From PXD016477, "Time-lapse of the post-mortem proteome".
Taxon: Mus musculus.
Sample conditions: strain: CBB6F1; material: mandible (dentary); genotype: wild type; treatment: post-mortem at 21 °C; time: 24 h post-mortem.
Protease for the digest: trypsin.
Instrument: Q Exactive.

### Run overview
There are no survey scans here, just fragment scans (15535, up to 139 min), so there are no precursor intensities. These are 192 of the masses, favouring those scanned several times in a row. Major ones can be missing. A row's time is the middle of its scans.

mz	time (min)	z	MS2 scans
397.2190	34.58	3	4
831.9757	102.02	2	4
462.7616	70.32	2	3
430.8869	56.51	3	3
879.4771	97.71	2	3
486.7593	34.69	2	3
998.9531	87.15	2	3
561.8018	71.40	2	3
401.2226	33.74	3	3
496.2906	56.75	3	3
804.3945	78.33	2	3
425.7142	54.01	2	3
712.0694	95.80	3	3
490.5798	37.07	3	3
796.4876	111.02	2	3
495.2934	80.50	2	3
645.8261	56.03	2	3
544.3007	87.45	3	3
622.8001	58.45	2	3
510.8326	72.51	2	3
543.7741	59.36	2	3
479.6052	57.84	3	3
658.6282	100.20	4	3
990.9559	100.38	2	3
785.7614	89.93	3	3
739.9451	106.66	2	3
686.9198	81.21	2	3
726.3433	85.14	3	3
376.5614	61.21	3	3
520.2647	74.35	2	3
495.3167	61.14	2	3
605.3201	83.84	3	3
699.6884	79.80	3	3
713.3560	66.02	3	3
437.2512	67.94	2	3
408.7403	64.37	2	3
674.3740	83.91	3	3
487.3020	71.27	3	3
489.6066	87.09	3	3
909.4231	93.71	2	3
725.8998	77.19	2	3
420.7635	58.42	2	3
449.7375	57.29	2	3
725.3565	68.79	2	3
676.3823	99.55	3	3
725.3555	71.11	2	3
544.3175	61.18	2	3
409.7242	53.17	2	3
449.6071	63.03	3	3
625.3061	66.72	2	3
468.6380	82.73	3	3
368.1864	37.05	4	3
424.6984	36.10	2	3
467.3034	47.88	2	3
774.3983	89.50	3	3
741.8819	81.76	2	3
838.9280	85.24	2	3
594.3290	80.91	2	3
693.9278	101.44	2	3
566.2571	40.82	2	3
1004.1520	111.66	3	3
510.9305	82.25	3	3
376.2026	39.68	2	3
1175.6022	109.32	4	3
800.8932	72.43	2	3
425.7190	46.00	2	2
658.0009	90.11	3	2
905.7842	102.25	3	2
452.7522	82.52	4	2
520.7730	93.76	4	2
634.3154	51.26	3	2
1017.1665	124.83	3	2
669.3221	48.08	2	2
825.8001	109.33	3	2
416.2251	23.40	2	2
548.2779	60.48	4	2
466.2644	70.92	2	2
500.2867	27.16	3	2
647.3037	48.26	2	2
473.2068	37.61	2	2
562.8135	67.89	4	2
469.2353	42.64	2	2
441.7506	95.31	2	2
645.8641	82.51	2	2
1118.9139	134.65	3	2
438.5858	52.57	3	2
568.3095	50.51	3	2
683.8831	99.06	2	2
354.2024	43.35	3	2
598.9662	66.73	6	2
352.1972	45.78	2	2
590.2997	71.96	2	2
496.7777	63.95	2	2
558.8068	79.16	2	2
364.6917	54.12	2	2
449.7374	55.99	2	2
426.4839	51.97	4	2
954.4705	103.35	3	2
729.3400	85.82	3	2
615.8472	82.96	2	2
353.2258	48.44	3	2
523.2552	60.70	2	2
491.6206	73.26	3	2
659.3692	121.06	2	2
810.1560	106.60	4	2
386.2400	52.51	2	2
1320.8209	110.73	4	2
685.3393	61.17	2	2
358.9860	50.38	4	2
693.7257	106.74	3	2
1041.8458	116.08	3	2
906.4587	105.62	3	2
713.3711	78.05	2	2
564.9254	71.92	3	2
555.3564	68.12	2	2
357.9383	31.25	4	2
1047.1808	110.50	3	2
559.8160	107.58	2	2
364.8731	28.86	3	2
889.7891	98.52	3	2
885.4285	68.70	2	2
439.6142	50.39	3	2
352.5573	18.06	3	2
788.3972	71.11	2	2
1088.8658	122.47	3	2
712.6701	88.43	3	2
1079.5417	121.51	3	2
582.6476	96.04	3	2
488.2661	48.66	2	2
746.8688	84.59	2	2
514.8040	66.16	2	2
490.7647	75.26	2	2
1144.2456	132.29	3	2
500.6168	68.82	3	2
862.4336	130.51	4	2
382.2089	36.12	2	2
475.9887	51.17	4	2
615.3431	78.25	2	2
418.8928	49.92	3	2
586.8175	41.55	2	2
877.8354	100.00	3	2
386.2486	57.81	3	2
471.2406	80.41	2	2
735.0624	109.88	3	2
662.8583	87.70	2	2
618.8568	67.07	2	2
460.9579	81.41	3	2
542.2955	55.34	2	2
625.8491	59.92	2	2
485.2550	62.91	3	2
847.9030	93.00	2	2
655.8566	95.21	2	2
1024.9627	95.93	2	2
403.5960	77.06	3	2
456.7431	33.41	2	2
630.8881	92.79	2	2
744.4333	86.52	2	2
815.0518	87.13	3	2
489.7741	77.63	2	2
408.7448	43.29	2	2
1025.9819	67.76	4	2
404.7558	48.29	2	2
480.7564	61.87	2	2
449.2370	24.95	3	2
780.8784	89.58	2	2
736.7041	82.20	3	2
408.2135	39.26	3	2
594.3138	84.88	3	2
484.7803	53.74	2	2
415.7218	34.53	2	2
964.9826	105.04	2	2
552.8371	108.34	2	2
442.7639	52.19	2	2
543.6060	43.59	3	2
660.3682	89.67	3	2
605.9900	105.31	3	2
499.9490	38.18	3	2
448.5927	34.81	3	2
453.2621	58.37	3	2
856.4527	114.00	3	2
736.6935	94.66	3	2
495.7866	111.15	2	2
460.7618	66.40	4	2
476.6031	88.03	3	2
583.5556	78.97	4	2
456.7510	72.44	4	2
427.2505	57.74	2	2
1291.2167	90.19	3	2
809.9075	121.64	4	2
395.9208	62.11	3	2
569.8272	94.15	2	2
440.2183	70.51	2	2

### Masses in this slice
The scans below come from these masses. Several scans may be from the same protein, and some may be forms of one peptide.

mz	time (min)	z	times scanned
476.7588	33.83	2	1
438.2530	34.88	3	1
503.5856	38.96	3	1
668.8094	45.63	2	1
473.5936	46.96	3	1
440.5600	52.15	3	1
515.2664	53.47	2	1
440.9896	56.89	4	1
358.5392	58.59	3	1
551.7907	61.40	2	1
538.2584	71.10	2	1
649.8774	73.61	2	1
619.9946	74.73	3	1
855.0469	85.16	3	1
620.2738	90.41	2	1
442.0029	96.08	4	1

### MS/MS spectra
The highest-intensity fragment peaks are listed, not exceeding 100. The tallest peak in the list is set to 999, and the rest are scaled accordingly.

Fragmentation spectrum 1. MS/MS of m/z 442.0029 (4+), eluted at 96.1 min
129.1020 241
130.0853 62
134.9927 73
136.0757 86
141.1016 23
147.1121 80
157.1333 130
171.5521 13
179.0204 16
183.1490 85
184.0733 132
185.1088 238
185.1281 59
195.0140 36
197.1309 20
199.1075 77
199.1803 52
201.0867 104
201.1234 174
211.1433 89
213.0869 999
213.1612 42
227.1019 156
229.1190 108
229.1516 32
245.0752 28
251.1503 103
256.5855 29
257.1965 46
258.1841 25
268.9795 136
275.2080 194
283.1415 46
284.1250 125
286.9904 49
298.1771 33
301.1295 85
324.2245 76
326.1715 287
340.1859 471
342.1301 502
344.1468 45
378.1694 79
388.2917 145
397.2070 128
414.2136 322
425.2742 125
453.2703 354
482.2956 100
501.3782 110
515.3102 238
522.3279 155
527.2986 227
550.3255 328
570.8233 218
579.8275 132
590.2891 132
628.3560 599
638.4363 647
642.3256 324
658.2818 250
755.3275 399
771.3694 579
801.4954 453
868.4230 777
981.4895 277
Matched peaks:
147.11,y1 +K
275.21,y2 +K
388.29,y3 +I
501.38,y4 +L
638.44,y5 +H
801.50,y6 +Y
515.31,y8^2 +DL
579.83,y9^2 +E
628.36,y10^2 +P
185.13,b2 +LA
397.21,b4 +PD
129.10,y1-H2O
130.09,y1-NH3
257.20,y2-H2O
258.18,y2-NH3
570.82,y9-H2O^2
157.13,a2
284.13,internal APD
326.17,internal PDL
340.19,internal LPE
342.13,internal PED
414.21,internal LYH
527.30,internal LYHL
136.08,immonium Y
Sequences that fit: {"LAPDLPEDLYHLIKK": "99%"}
Protein: Small ribosomal subunit protein uS15 (Rps13, P62301)

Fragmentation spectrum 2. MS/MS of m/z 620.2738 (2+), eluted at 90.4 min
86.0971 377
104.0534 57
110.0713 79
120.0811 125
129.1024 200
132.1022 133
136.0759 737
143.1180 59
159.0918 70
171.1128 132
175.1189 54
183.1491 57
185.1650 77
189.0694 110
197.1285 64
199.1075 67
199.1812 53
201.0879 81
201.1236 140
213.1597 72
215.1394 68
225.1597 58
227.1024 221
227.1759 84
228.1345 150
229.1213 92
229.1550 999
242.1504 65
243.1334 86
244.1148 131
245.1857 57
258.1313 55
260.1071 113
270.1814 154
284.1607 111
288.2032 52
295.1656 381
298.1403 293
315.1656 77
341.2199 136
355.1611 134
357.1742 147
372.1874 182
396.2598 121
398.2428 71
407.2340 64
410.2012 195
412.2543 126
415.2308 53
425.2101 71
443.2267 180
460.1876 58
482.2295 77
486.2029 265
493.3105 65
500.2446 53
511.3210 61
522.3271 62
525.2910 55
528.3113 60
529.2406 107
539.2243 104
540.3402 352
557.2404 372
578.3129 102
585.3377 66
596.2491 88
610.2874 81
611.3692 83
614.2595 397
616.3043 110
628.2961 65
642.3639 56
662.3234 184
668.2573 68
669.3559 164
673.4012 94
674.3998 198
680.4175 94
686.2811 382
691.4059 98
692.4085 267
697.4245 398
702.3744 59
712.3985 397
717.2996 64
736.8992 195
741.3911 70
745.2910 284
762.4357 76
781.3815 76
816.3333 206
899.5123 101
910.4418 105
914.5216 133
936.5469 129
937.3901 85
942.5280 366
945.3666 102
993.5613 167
Matched peaks:
132.10,y1 +L
295.17,y2 +Y
189.07,b2 +MG
260.11,b3 +A
486.20,b5 +PE
557.24,b6 +A
614.26,b7 +G
816.33,b9 +MA
539.22,b6-H2O
596.25,b7-H2O
529.24,a6
298.14,internal APE
355.16,internal GAPE
86.10,immonium L/I
104.05,immonium M
136.08,immonium Y
Sequences that fit: {"MGAPEAGMAEYL": "99%"}
Protein: Ferritin heavy chain (Fth1, P09528)

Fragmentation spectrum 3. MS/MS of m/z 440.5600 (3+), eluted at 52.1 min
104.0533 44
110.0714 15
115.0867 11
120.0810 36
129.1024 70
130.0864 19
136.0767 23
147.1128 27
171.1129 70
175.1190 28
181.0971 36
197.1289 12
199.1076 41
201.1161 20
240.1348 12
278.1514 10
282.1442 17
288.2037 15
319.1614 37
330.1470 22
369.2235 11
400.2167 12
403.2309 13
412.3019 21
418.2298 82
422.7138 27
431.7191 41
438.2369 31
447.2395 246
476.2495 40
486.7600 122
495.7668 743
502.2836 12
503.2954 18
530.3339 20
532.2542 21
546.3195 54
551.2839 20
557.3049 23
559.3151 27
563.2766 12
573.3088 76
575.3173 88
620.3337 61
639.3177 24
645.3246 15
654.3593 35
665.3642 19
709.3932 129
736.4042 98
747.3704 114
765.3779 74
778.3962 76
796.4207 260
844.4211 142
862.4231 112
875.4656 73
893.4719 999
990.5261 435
Matched peaks:
147.11,y1 +K
319.16,y3 +GD
418.23,y4 +V
546.32,y5 +K
709.39,y6 +Y
796.42,y7 +S
893.47,y8 +P
447.24,y8^2
990.53,y9 +P
495.77,y9^2
330.15,b3 +MPT
129.10,y1-H2O
130.09,y1-NH3
400.22,y4-H2O
875.47,y8-H2O
438.24,y8-H2O^2
486.76,y9-H2O^2
171.11,internal PT-CO
181.10,internal PT-H2O
199.11,internal PT
282.14,internal PPS
476.25,internal PSYK
575.32,internal PSYKV
104.05,immonium M
136.08,immonium Y
Sequences that fit: {"MPTPPSYKVGDK": "99%"}
Protein: Transketolase (Tkt, P40142)

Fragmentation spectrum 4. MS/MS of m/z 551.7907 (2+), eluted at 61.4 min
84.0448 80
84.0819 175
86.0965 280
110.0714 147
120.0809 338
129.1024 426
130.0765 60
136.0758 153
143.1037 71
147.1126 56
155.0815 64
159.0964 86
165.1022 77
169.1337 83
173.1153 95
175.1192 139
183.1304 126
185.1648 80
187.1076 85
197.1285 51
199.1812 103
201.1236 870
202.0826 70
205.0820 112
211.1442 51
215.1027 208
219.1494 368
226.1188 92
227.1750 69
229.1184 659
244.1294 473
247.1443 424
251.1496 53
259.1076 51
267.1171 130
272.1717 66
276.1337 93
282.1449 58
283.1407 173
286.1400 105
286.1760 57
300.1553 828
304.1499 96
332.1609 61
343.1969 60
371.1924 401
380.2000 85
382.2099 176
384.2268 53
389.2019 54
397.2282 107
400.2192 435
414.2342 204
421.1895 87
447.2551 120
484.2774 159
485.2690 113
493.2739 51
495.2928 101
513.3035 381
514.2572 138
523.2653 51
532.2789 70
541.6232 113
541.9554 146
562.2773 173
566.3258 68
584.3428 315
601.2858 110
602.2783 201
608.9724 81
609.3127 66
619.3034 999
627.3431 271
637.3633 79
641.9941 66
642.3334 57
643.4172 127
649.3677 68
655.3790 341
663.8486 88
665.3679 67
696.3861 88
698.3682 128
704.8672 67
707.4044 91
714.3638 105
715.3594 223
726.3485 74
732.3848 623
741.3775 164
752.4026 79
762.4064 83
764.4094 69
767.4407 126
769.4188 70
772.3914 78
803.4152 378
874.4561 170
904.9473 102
Matched peaks:
447.26,y4
562.28,y5 +D
619.30,y6 +G
732.38,y7 +L
803.42,y8 +A
874.46,y9 +A
229.12,b2 +DL
300.16,b3 +A
371.19,b4 +A
484.28,b5 +L
202.08,y2-H2O
601.29,y6-H2O
602.28,y6-NH3
714.36,y7-H2O
715.36,y7-NH3
485.27,y10-H2O^2
282.14,b3-H2O
201.12,a2
343.20,a4
286.14,internal LGD
400.22,internal GDKV
414.23,internal LGDK
84.08,immonium K-NH3
86.10,immonium L/I
Sequences that fit: {"DLAALGDKVNS": "99%"}
Protein: Spectrin alpha chain, non-erythrocytic 1 (Sptan1, P16546)

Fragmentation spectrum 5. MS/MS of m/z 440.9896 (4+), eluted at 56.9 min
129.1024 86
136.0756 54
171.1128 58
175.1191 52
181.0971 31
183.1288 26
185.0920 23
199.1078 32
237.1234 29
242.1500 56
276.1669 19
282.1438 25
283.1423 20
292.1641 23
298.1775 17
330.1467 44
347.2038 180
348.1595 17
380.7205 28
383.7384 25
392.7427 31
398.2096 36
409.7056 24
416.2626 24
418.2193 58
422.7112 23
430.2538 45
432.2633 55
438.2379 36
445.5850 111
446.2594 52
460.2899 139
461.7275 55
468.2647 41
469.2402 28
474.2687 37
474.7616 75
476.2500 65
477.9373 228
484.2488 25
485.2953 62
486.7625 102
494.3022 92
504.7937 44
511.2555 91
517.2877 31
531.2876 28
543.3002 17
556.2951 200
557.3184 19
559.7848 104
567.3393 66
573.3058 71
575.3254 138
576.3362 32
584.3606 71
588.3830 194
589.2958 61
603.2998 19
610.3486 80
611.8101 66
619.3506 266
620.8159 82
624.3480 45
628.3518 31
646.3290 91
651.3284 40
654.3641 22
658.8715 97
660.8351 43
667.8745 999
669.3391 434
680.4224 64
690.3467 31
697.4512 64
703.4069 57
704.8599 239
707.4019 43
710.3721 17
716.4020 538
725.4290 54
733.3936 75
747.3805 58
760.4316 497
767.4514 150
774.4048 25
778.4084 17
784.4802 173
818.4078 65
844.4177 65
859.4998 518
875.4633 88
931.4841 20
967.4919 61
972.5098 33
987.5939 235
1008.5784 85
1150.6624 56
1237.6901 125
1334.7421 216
Against scan 3, this peptide measures about 441.27 Da heavier. The peaks in common include that scan's b3. Shifted by that mass: that scan's y1 to 588.38 (y5 here), y3 to 760.43 (y7 here), y4 to 859.50 (y8 here), y5 to 987.59 (y9 here), y6 to 1150.66 (y10 here).
Matched peaks:
175.12,y1 +R
276.17,y2 +T
347.20,y3 +A
460.29,y4 +I
588.38,y5 +K
703.41,y6 +D
760.43,y7 +G
380.72,y7^2
859.50,y8 +V
430.25,y8^2
987.59,y9 +K
494.30,y9^2
1150.66,y10 +Y
1237.69,y11 +S
619.35,y11^2
1334.74,y12 +P
667.87,y12^2
445.59,y12^3
716.40,y13^2 +P
477.94,y13^3
330.15,b3 +MPT
651.33,b12^2
485.30,y9-H2O^2
610.35,y11-H2O^2
658.87,y12-H2O^2
707.40,y13-H2O^2
171.11,internal PT-CO
181.10,internal PT-H2O
185.09,internal PS
199.11,internal PT
282.14,internal PPS
292.16,internal YK
476.25,internal PSYK
573.31,internal PPSYK
136.08,immonium Y
Sequences that fit: {"MPTPPSYKVGDKIATR": "99%"}
Protein: Transketolase (Tkt, P40142)

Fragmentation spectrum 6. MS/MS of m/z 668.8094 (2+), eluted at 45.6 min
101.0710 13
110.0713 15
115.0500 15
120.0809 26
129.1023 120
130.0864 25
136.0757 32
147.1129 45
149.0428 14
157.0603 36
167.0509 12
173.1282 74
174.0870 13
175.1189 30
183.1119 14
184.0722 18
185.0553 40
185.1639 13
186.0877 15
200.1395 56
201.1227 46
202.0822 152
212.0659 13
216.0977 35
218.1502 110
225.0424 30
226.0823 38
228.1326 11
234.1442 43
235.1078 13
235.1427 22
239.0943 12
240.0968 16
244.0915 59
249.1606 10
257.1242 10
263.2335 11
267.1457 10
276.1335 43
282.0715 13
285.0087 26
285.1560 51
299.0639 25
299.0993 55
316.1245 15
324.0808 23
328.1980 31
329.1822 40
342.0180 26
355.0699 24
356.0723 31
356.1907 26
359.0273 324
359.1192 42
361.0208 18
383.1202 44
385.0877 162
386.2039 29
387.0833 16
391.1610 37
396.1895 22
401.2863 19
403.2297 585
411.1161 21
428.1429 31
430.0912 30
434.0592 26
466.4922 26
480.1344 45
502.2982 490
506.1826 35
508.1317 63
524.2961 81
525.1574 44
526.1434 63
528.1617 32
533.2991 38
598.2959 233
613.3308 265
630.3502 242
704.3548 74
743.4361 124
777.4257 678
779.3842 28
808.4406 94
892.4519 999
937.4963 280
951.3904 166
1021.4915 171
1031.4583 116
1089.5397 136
Matched peaks:
147.11,y1 +K
218.15,y2 +A
403.23,y4 +GQ
502.30,y5 +V
630.35,y6 +Q
777.43,y7 +F
892.45,y8 +D
1021.49,y9 +E
202.08,b2 +SN
316.12,b3 +N
129.10,y1-H2O
130.09,y1-NH3
200.14,y2-H2O
201.12,y2-NH3
328.20,y3-H2O
329.18,y3-NH3
386.20,y4-NH3
613.33,y6-NH3
184.07,b2-H2O
185.06,b2-NH3
299.10,b3-NH3
428.14,b4-NH3
174.09,a2
186.09,internal GQ
216.10,internal NE-CO
226.08,internal NE-H2O
228.13,internal QV
244.09,internal NE
257.12,internal GQA
276.13,internal FQ
285.16,internal QVG
356.19,internal VGQA
359.12,internal NED
391.16,internal DFQ
101.07,immonium Q
120.08,immonium F
Sequences that fit: {"SNNEDFQVGQAK": "99%"}
Protein: Transketolase (Tkt, P40142)

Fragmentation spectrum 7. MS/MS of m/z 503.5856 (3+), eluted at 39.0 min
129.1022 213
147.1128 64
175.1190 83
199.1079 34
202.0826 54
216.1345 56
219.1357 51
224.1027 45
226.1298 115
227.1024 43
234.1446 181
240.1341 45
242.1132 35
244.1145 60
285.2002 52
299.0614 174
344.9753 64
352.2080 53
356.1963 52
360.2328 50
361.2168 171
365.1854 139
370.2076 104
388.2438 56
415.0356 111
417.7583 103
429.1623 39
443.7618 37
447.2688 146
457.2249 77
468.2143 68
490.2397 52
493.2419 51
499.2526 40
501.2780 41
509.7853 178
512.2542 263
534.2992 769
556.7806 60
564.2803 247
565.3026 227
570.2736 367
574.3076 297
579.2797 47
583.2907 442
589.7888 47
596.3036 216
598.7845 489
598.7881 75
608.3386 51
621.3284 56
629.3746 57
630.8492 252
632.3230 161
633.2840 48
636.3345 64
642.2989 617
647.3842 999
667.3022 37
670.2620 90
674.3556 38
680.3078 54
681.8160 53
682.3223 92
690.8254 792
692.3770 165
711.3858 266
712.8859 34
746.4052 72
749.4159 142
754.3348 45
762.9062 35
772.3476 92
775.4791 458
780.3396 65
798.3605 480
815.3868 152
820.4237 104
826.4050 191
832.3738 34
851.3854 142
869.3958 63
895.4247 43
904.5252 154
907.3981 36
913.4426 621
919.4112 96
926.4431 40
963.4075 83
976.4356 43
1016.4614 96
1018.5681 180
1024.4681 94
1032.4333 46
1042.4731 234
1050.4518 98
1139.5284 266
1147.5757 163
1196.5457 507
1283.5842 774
Matched peaks:
147.11,y1 +K
234.14,y2 +S
365.19,y3 +M
512.25,y4 +F
583.29,y5 +A
711.39,y6 +K
356.20,y6^2
826.41,y7 +D
913.44,y8 +S
457.22,y8^2
1042.47,y9 +E
1139.53,y10 +P
570.27,y10^2
1196.55,y11 +G
598.78,y11^2
1283.58,y12 +S
642.30,y12^2
690.83,y13^2 +P
370.21,b4
596.30,b6 +PE
798.36,b8 +SD
926.44,b9 +K
499.25,b10^2 +A
681.82,b13^2 +FMS
129.10,y1-H2O
216.13,y2-H2O
895.42,y8-H2O
1024.47,y9-H2O
579.28,b6-NH3
780.34,b8-H2O
490.24,b10-H2O^2
199.11,internal PE-CO
224.10,internal PSG-H2O
227.10,internal PE
242.11,internal PSG
429.16,internal PESD
Sequences that fit: {"KPSGPESDKAFMSK": "99%"}
Protein: Osteocalcin (Bglap, P86546) (or a close relative)

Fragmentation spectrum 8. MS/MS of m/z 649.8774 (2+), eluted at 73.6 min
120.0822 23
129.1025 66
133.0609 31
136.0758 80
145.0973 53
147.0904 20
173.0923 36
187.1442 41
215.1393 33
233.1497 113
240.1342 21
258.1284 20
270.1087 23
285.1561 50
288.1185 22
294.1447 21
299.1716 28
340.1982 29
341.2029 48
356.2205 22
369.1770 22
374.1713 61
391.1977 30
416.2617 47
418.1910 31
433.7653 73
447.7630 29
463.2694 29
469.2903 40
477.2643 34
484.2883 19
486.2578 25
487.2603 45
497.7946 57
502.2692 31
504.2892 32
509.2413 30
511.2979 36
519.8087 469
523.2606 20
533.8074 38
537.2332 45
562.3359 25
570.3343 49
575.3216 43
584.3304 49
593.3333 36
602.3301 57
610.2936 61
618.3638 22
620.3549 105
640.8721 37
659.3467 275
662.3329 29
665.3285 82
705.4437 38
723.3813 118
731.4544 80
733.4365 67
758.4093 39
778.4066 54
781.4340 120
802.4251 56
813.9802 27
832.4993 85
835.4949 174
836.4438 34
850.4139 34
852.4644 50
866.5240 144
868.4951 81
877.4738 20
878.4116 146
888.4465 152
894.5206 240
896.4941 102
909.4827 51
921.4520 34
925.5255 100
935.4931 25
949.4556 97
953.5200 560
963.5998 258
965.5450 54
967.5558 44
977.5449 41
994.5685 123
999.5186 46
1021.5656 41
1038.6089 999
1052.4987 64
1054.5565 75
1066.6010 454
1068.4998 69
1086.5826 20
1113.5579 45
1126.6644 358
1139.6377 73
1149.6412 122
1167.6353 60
Matched peaks:
233.15,y2 +TI
963.60,y8
1126.66,y9 +Y
173.09,b2 +TA
620.35,b5 +YKR
733.44,b6 +I
896.49,b7 +Y
953.52,b8 +G
477.26,b8^2
1066.60,b9 +I
533.81,b9^2
584.33,b10^2 +T
215.14,y2-H2O
1149.64,b10-H2O
575.32,b10-H2O^2
145.10,a2
705.44,a6
925.53,a8
1038.61,a9
640.87,precursor-H2O^2
136.08,immonium Y
Sequences that fit: {"TAYKRIYGITI": "99%"}
Protein: Osteocalcin (Bglap, P86546) (or a close relative)

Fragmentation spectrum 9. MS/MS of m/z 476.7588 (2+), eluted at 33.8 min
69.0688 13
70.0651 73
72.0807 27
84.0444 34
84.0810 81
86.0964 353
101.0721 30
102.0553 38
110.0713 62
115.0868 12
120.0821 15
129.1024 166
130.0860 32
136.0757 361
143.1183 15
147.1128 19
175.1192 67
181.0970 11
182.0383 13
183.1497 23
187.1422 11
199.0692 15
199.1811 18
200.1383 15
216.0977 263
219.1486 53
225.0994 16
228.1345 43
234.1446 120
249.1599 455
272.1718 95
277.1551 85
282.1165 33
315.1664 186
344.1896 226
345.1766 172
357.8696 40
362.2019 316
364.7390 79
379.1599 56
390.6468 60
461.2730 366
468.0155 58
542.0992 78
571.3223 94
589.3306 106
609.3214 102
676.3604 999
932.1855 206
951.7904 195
Matched peaks:
147.11,y1 +K
234.14,y2 +S
362.20,y3 +Q
461.27,y4 +V
589.33,y5 +Q
676.36,y6 +S
277.16,b2 +IY
129.10,y1-H2O
130.09,y1-NH3
344.19,y3-H2O
345.18,y3-NH3
571.32,y5-H2O
249.16,a2
200.14,internal QV-CO
216.10,internal SQ
228.13,internal QV
315.17,internal SQV
379.16,internal YSQ
72.08,immonium V
84.04,immonium Q-NH3
84.08,immonium K-NH3
86.10,immonium L/I
101.07,immonium Q
136.08,immonium Y
Sequences that fit: {"IYSQVQSK": "99%"}
Protein: Transketolase (Tkt, P40142)

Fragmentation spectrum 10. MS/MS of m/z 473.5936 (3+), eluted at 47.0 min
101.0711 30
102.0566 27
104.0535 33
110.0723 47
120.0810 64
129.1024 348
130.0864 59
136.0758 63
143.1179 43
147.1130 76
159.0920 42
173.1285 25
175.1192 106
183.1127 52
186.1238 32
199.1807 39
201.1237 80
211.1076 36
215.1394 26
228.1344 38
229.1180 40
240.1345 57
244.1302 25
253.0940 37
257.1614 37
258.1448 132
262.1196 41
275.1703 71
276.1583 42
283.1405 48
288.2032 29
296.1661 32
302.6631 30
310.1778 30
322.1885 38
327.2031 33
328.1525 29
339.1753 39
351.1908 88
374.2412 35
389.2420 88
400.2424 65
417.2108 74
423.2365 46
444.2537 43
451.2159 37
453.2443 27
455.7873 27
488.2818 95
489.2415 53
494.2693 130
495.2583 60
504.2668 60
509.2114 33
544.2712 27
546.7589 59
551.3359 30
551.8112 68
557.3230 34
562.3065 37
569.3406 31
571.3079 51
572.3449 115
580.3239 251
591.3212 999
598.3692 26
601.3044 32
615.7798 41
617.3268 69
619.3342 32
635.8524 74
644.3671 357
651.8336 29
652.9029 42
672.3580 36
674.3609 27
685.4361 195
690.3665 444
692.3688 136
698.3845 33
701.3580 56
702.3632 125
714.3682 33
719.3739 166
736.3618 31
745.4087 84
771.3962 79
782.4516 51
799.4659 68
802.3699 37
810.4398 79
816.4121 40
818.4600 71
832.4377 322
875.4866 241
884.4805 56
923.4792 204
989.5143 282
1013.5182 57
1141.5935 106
Matched peaks:
147.11,y1 +K
276.16,y2 +E
389.24,y3 +L
504.27,y4 +D
690.37,y6 +VS
818.46,y7 +K
875.49,y8 +G
989.51,y9 +N
495.26,y9^2
551.81,y10^2 +L
580.32,y11^2 +G
644.37,y12^2 +K
601.30,b6
129.10,y1-H2O
130.09,y1-NH3
258.14,y2-H2O
672.36,y6-H2O
571.31,y11-H2O^2
635.85,y12-NH3^2
1013.52,b10-NH3
102.06,immonium E
104.05,immonium M
Sequences that fit: {"MKGLNGKVSDLEK": "99%"}
Protein: Spectrin alpha chain, non-erythrocytic 1 (Sptan1, P16546)

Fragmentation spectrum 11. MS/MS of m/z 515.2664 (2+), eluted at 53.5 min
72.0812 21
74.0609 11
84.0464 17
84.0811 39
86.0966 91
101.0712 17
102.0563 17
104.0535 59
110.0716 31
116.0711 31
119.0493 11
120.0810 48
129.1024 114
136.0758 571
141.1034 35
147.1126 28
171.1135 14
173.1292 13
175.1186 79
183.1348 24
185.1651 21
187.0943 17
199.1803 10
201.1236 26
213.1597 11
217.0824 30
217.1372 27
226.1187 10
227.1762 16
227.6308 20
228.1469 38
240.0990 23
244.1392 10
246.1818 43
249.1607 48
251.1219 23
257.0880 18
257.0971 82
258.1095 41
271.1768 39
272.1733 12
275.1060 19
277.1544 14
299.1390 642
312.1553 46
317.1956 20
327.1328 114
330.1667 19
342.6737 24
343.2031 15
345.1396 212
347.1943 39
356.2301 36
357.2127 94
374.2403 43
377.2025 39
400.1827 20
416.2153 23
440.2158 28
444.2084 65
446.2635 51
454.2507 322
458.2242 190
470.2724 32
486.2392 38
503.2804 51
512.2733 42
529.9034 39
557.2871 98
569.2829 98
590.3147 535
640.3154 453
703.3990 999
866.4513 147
Matched peaks:
147.11,y1 +K
246.18,y2 +V
374.24,y3 +Q
503.28,y4 +E
590.31,y5 +S
703.40,y6 +L
866.45,y7 +Y
327.13,b2 +YY
440.22,b3 +L
129.10,y1-H2O
356.23,y3-H2O
357.21,y3-NH3
343.20,y6-H2O^2
299.14,a2
173.13,internal LS-CO
201.12,internal LS
217.08,internal SE
240.10,internal EQ-H2O
249.16,internal YL-CO
258.11,internal EQ
277.15,internal YL
312.16,internal LSE-H2O
330.17,internal LSE
345.14,internal SEQ
444.21,internal SEQV
458.22,internal LSEQ
72.08,immonium V
84.08,immonium K-NH3
86.10,immonium L/I
101.07,immonium Q
102.06,immonium E
136.08,immonium Y
Sequences that fit: {"YYLSEQVK": "99%"}
Protein: Ferritin heavy chain (Fth1, P09528)

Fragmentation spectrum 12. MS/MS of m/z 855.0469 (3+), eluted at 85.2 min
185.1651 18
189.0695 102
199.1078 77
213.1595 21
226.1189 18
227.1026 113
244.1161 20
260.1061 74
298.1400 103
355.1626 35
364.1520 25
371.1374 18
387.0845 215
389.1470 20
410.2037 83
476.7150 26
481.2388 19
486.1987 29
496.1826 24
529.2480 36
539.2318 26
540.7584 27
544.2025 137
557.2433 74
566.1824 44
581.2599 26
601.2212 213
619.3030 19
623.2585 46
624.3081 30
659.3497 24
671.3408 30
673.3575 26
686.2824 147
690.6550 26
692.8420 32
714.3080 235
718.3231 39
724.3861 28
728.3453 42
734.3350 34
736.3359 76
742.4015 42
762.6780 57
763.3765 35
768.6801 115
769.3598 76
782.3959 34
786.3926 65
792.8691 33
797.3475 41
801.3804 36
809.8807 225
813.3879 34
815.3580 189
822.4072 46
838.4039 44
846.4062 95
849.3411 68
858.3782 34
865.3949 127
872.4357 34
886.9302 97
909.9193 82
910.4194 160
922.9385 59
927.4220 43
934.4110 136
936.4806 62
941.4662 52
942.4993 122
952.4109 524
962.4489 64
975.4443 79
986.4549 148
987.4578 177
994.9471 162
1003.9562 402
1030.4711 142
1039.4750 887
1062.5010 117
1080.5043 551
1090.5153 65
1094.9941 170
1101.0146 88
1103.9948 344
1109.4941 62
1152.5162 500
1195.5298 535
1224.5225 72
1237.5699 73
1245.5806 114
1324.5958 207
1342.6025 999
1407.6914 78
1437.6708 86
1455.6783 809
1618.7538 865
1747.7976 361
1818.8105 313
Relative to scan 2, the neutral mass is about 1323.59 Da heavier. Recurring here: scan 2's b2, b3, b5 and b6. Moved by the same mass: scan 2's y1 to 1455.68 (y13 here), y2 to 1618.75 (y14 here).
Matched peaks:
544.20,y5
601.22,y6 +G
714.31,y7 +L
815.36,y8 +T
952.41,y9 +H
476.72,y9^2
1080.50,y10 +K
540.76,y10^2
1195.53,y11 +D
1342.60,y12 +F
1455.68,y13 +L
728.35,y13^2
1618.75,y14 +Y
809.88,y14^2
1747.80,y15 +E
1818.81,y16 +A
909.92,y16^2
975.44,y17^2 +M
1003.96,y18^2 +G
1039.48,y19^2 +A
1103.99,y20^2 +E
1152.52,y21^2 +P
768.68,y21^3
189.07,b2 +MG
260.11,b3 +A
486.20,b5 +PE
557.24,b6 +A
797.35,y8-H2O
934.41,y9-H2O
1062.50,y10-H2O
1324.60,y12-H2O
1437.67,y13-H2O
801.38,y14-NH3^2
865.39,y15-H2O^2
994.95,y18-H2O^2
1030.47,y19-H2O^2
1094.99,y20-H2O^2
539.23,b6-H2O
529.25,a6
199.11,internal PE-CO
226.12,internal GAP
227.10,internal PE
298.14,internal APE
355.16,internal GAPE
364.15,internal AEY
389.15,internal EAGM
910.42,y16^2+i
Sequences that fit: {"MGAPEAGMAEYLFDKHTLGHGDES": "99%"}
Protein: Ferritin heavy chain (Fth1, P09528)

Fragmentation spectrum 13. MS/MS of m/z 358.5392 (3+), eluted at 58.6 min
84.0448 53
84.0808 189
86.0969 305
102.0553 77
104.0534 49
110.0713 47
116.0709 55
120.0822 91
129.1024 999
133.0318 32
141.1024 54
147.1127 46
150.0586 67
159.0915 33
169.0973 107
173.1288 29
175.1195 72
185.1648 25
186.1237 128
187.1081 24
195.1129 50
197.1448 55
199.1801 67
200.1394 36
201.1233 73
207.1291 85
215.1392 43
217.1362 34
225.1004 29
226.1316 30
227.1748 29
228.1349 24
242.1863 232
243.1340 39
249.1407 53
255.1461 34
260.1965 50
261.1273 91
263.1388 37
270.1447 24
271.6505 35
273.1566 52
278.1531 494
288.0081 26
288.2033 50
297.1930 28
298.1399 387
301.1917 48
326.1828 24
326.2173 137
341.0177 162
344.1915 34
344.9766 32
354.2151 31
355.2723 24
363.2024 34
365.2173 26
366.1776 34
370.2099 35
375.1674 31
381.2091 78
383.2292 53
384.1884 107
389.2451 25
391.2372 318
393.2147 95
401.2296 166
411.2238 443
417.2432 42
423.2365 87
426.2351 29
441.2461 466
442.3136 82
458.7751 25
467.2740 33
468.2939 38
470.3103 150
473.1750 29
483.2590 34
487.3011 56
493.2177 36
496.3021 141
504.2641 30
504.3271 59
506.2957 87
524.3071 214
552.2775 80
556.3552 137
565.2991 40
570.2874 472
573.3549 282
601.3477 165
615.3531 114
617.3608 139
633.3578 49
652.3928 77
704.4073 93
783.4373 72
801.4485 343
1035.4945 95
Matched peaks:
150.06,y1 +M
278.15,y2 +K
391.24,y3 +L
504.33,y4 +L
633.36,y5 +E
704.41,y6 +A
801.45,y7 +P
401.23,y7^2
273.16,b3 +SGK
370.21,b4 +P
441.25,b5 +A
570.29,b6 +E
261.13,y2-NH3
487.30,y4-NH3
615.35,y5-H2O
344.19,y6-NH3^2
783.44,y7-H2O
255.15,b3-H2O
423.24,b5-H2O
552.28,b6-H2O
297.19,internal KPA
298.14,internal PAE
354.22,internal GKPA
355.27,internal LLK
411.22,internal PAEL
426.24,internal KPAE
524.31,internal PAELL
84.04,immonium E-H2O
84.08,immonium K-NH3
86.10,immonium L/I
102.06,immonium E
104.05,immonium M
Sequences that fit: {"SGKPAELLKM": "99%"}
Protein: Transketolase (Tkt, P40142)

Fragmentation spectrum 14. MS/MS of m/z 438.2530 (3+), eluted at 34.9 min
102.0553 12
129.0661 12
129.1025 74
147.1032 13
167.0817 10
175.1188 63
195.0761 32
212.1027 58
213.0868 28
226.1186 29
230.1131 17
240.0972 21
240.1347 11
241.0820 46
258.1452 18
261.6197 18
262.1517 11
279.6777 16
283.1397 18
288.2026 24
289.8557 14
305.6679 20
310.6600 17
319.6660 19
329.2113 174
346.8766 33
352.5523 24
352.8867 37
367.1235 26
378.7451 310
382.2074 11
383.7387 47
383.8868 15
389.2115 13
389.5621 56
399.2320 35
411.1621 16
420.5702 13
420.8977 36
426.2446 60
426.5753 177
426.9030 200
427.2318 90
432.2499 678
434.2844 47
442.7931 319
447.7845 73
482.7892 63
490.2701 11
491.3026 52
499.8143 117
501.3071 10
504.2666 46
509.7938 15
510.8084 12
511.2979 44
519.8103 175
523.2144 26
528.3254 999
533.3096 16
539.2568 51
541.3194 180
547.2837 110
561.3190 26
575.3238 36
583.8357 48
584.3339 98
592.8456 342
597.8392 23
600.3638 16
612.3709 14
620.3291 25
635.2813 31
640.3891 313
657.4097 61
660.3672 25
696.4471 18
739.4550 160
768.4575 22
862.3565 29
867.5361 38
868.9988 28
Matched peaks:
175.12,y1 +R
288.20,y2 +L
279.68,y4^2 +NR
657.41,y5 +V
329.21,y5^2
378.75,y6^2 +V
442.79,y7^2 +K
499.81,y8^2 +N
528.33,y9^2 +G
352.55,y9^3
592.85,y10^2 +E
541.32,y4-NH3
640.39,y5-NH3
739.46,y6-NH3
434.28,y7-NH3^2
491.30,y8-NH3^2
519.81,y9-NH3^2
583.84,y10-H2O^2
584.33,y10-NH3^2
240.10,b2-H2O
241.08,b2-NH3
411.16,b4-H2O
539.26,b5-H2O
319.67,b6-H2O^2
230.11,a2
432.25,precursor-H2O^3
399.23,internal GNKV
102.06,immonium E
Sequences that fit: {"QEGNKVVNRLR": "99%"}
Protein: Osteocalcin (Bglap, P86546) (or a close relative)

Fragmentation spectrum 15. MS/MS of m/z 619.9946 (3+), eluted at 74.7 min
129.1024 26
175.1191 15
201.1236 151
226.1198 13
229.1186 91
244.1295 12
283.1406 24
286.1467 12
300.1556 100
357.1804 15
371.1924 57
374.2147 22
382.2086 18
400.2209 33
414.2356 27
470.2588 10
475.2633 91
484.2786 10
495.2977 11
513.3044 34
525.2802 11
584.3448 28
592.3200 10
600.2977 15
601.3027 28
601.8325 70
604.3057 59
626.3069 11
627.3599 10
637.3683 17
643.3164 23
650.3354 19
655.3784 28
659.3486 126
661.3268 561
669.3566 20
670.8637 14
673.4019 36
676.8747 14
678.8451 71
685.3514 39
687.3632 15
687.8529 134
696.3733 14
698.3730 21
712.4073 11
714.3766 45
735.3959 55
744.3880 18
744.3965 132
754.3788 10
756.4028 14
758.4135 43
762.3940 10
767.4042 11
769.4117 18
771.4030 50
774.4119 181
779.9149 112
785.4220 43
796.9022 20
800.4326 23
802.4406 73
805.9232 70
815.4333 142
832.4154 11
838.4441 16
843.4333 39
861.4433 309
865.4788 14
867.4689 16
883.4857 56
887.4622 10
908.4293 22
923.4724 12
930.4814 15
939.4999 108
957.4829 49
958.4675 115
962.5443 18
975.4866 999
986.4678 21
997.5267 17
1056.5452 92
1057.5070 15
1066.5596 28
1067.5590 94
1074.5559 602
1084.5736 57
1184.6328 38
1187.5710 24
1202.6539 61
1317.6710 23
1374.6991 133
Relative to scan 4, this peptide measures about 755.40 Da heavier. Recurring here: that scan's b2, b3, b4 and b5. Moved by the same mass: that scan's y4 to 1202.65 (y11 here), y5 to 1317.67 (y12 here), y6 to 1374.70 (y13 here).
Matched peaks:
175.12,y1 +R
374.21,y3 +AQ
475.26,y4 +T
604.31,y5 +E
661.33,y6 +G
774.41,y7 +L
861.44,y8 +S
975.49,y9 +N
1074.56,y10 +V
1202.65,y11 +K
601.83,y11^2
1317.67,y12 +D
659.35,y12^2
1374.70,y13 +G
687.85,y13^2
744.40,y14^2 +L
779.91,y15^2 +A
815.43,y16^2 +A
229.12,b2 +DL
300.16,b3 +A
371.19,b4 +A
484.28,b5 +L
883.49,b9
997.53,b10 +N
1084.57,b11 +S
643.32,y6-H2O
756.40,y7-H2O
843.43,y8-H2O
957.48,y9-H2O
958.47,y9-NH3
1056.55,y10-H2O
1184.63,y11-H2O
650.34,y12-H2O^2
678.85,y13-H2O^2
735.40,y14-H2O^2
771.40,y15-NH3^2
865.48,b9-H2O
1066.56,b11-H2O
201.12,a2
244.13,internal DK
357.18,internal ALGD
400.22,internal GDKV
414.24,internal LGDK
Sequences that fit: {"DLAALGDKVNSLGETAQR": "99%"}
Protein: Spectrin alpha chain, non-erythrocytic 1 (Sptan1, P16546)

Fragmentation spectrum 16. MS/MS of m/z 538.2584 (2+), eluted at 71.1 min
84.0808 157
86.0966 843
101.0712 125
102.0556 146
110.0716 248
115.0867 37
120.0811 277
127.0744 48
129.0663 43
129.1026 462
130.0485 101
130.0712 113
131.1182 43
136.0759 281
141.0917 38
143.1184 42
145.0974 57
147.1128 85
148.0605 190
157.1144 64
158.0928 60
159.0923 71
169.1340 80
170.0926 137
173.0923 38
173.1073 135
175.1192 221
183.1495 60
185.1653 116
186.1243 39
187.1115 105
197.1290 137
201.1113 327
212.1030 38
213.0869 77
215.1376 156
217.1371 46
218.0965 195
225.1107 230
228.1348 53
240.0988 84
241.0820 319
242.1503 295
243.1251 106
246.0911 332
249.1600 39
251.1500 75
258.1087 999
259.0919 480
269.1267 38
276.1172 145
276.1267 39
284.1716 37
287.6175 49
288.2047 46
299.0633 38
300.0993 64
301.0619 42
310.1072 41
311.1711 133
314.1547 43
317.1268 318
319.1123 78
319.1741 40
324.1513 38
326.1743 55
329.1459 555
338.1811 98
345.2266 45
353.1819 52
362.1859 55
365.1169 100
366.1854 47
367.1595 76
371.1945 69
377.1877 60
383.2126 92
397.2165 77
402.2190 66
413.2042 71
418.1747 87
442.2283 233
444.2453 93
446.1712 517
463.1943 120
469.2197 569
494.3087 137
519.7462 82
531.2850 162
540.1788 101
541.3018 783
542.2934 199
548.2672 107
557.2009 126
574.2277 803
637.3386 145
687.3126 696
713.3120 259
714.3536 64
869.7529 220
Matched peaks:
148.06,y1 +E
276.12,y2 +Q
246.09,b2 +NM
317.13,b3 +A
446.17,b4 +E
574.23,b5 +Q
687.31,b6 +I
130.05,y1-H2O
258.11,y2-H2O
259.09,y2-NH3
371.19,y3-H2O
300.10,b3-NH3
557.20,b5-NH3
218.10,a2
418.17,a4
329.15,internal AEQ
442.23,internal AEQI
86.10,immonium L/I
101.07,immonium Q
102.06,immonium E
Sequences that fit: {"NMAEQIIQE": "99%"}
Protein: Transketolase (Tkt, P40142)

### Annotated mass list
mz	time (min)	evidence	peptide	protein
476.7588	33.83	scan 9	IYSQVQSK	Tkt
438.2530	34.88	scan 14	QEGNKVVNRLR	Bglap (or a close relative)
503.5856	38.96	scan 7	KPSGPESDKAFMSK	Bglap (or a close relative)
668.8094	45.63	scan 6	SNNEDFQVGQAK	Tkt
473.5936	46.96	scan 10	MKGLNGKVSDLEK	Sptan1
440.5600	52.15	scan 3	MPTPPSYKVGDK	Tkt
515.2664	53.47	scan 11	YYLSEQVK	Fth1
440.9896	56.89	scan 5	MPTPPSYKVGDKIATR	Tkt
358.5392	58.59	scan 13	SGKPAELLKM	Tkt
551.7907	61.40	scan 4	DLAALGDKVNS	Sptan1
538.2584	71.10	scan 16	NMAEQIIQE	Tkt
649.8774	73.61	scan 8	TAYKRIYGITI	Bglap (or a close relative)
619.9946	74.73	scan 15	DLAALGDKVNSLGETAQR	Sptan1
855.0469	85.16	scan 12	MGAPEAGMAEYLFDKHTLGHGDES	Fth1
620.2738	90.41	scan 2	MGAPEAGMAEYL	Fth1
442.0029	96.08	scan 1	LAPDLPEDLYHLIKK	Rps13

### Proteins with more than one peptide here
- Scans 2, 11 and 12: 3 peptides of Ferritin heavy chain (Fth1, P09528). These scans cover residues 137-144 and 159-182 of its 182 residues.
- Scans 3, 5, 6, 9, 13 and 16: 6 peptides of Transketolase (Tkt, P40142). These scans cover residues 265-281, 303-318, 482-493 and 595-604 of its 623 residues.
- Scans 4, 10 and 15: 3 peptides of Spectrin alpha chain, non-erythrocytic 1 (Sptan1, P16546). These scans cover residues 1281-1298 and 1951-1963 of its 2472 residues.
- Scans 7, 8 and 14: 3 peptides of Osteocalcin (Bglap, P86546). These scans cover residues 24-48 and 85-95 of its 95 residues. Each could also come from a close relative.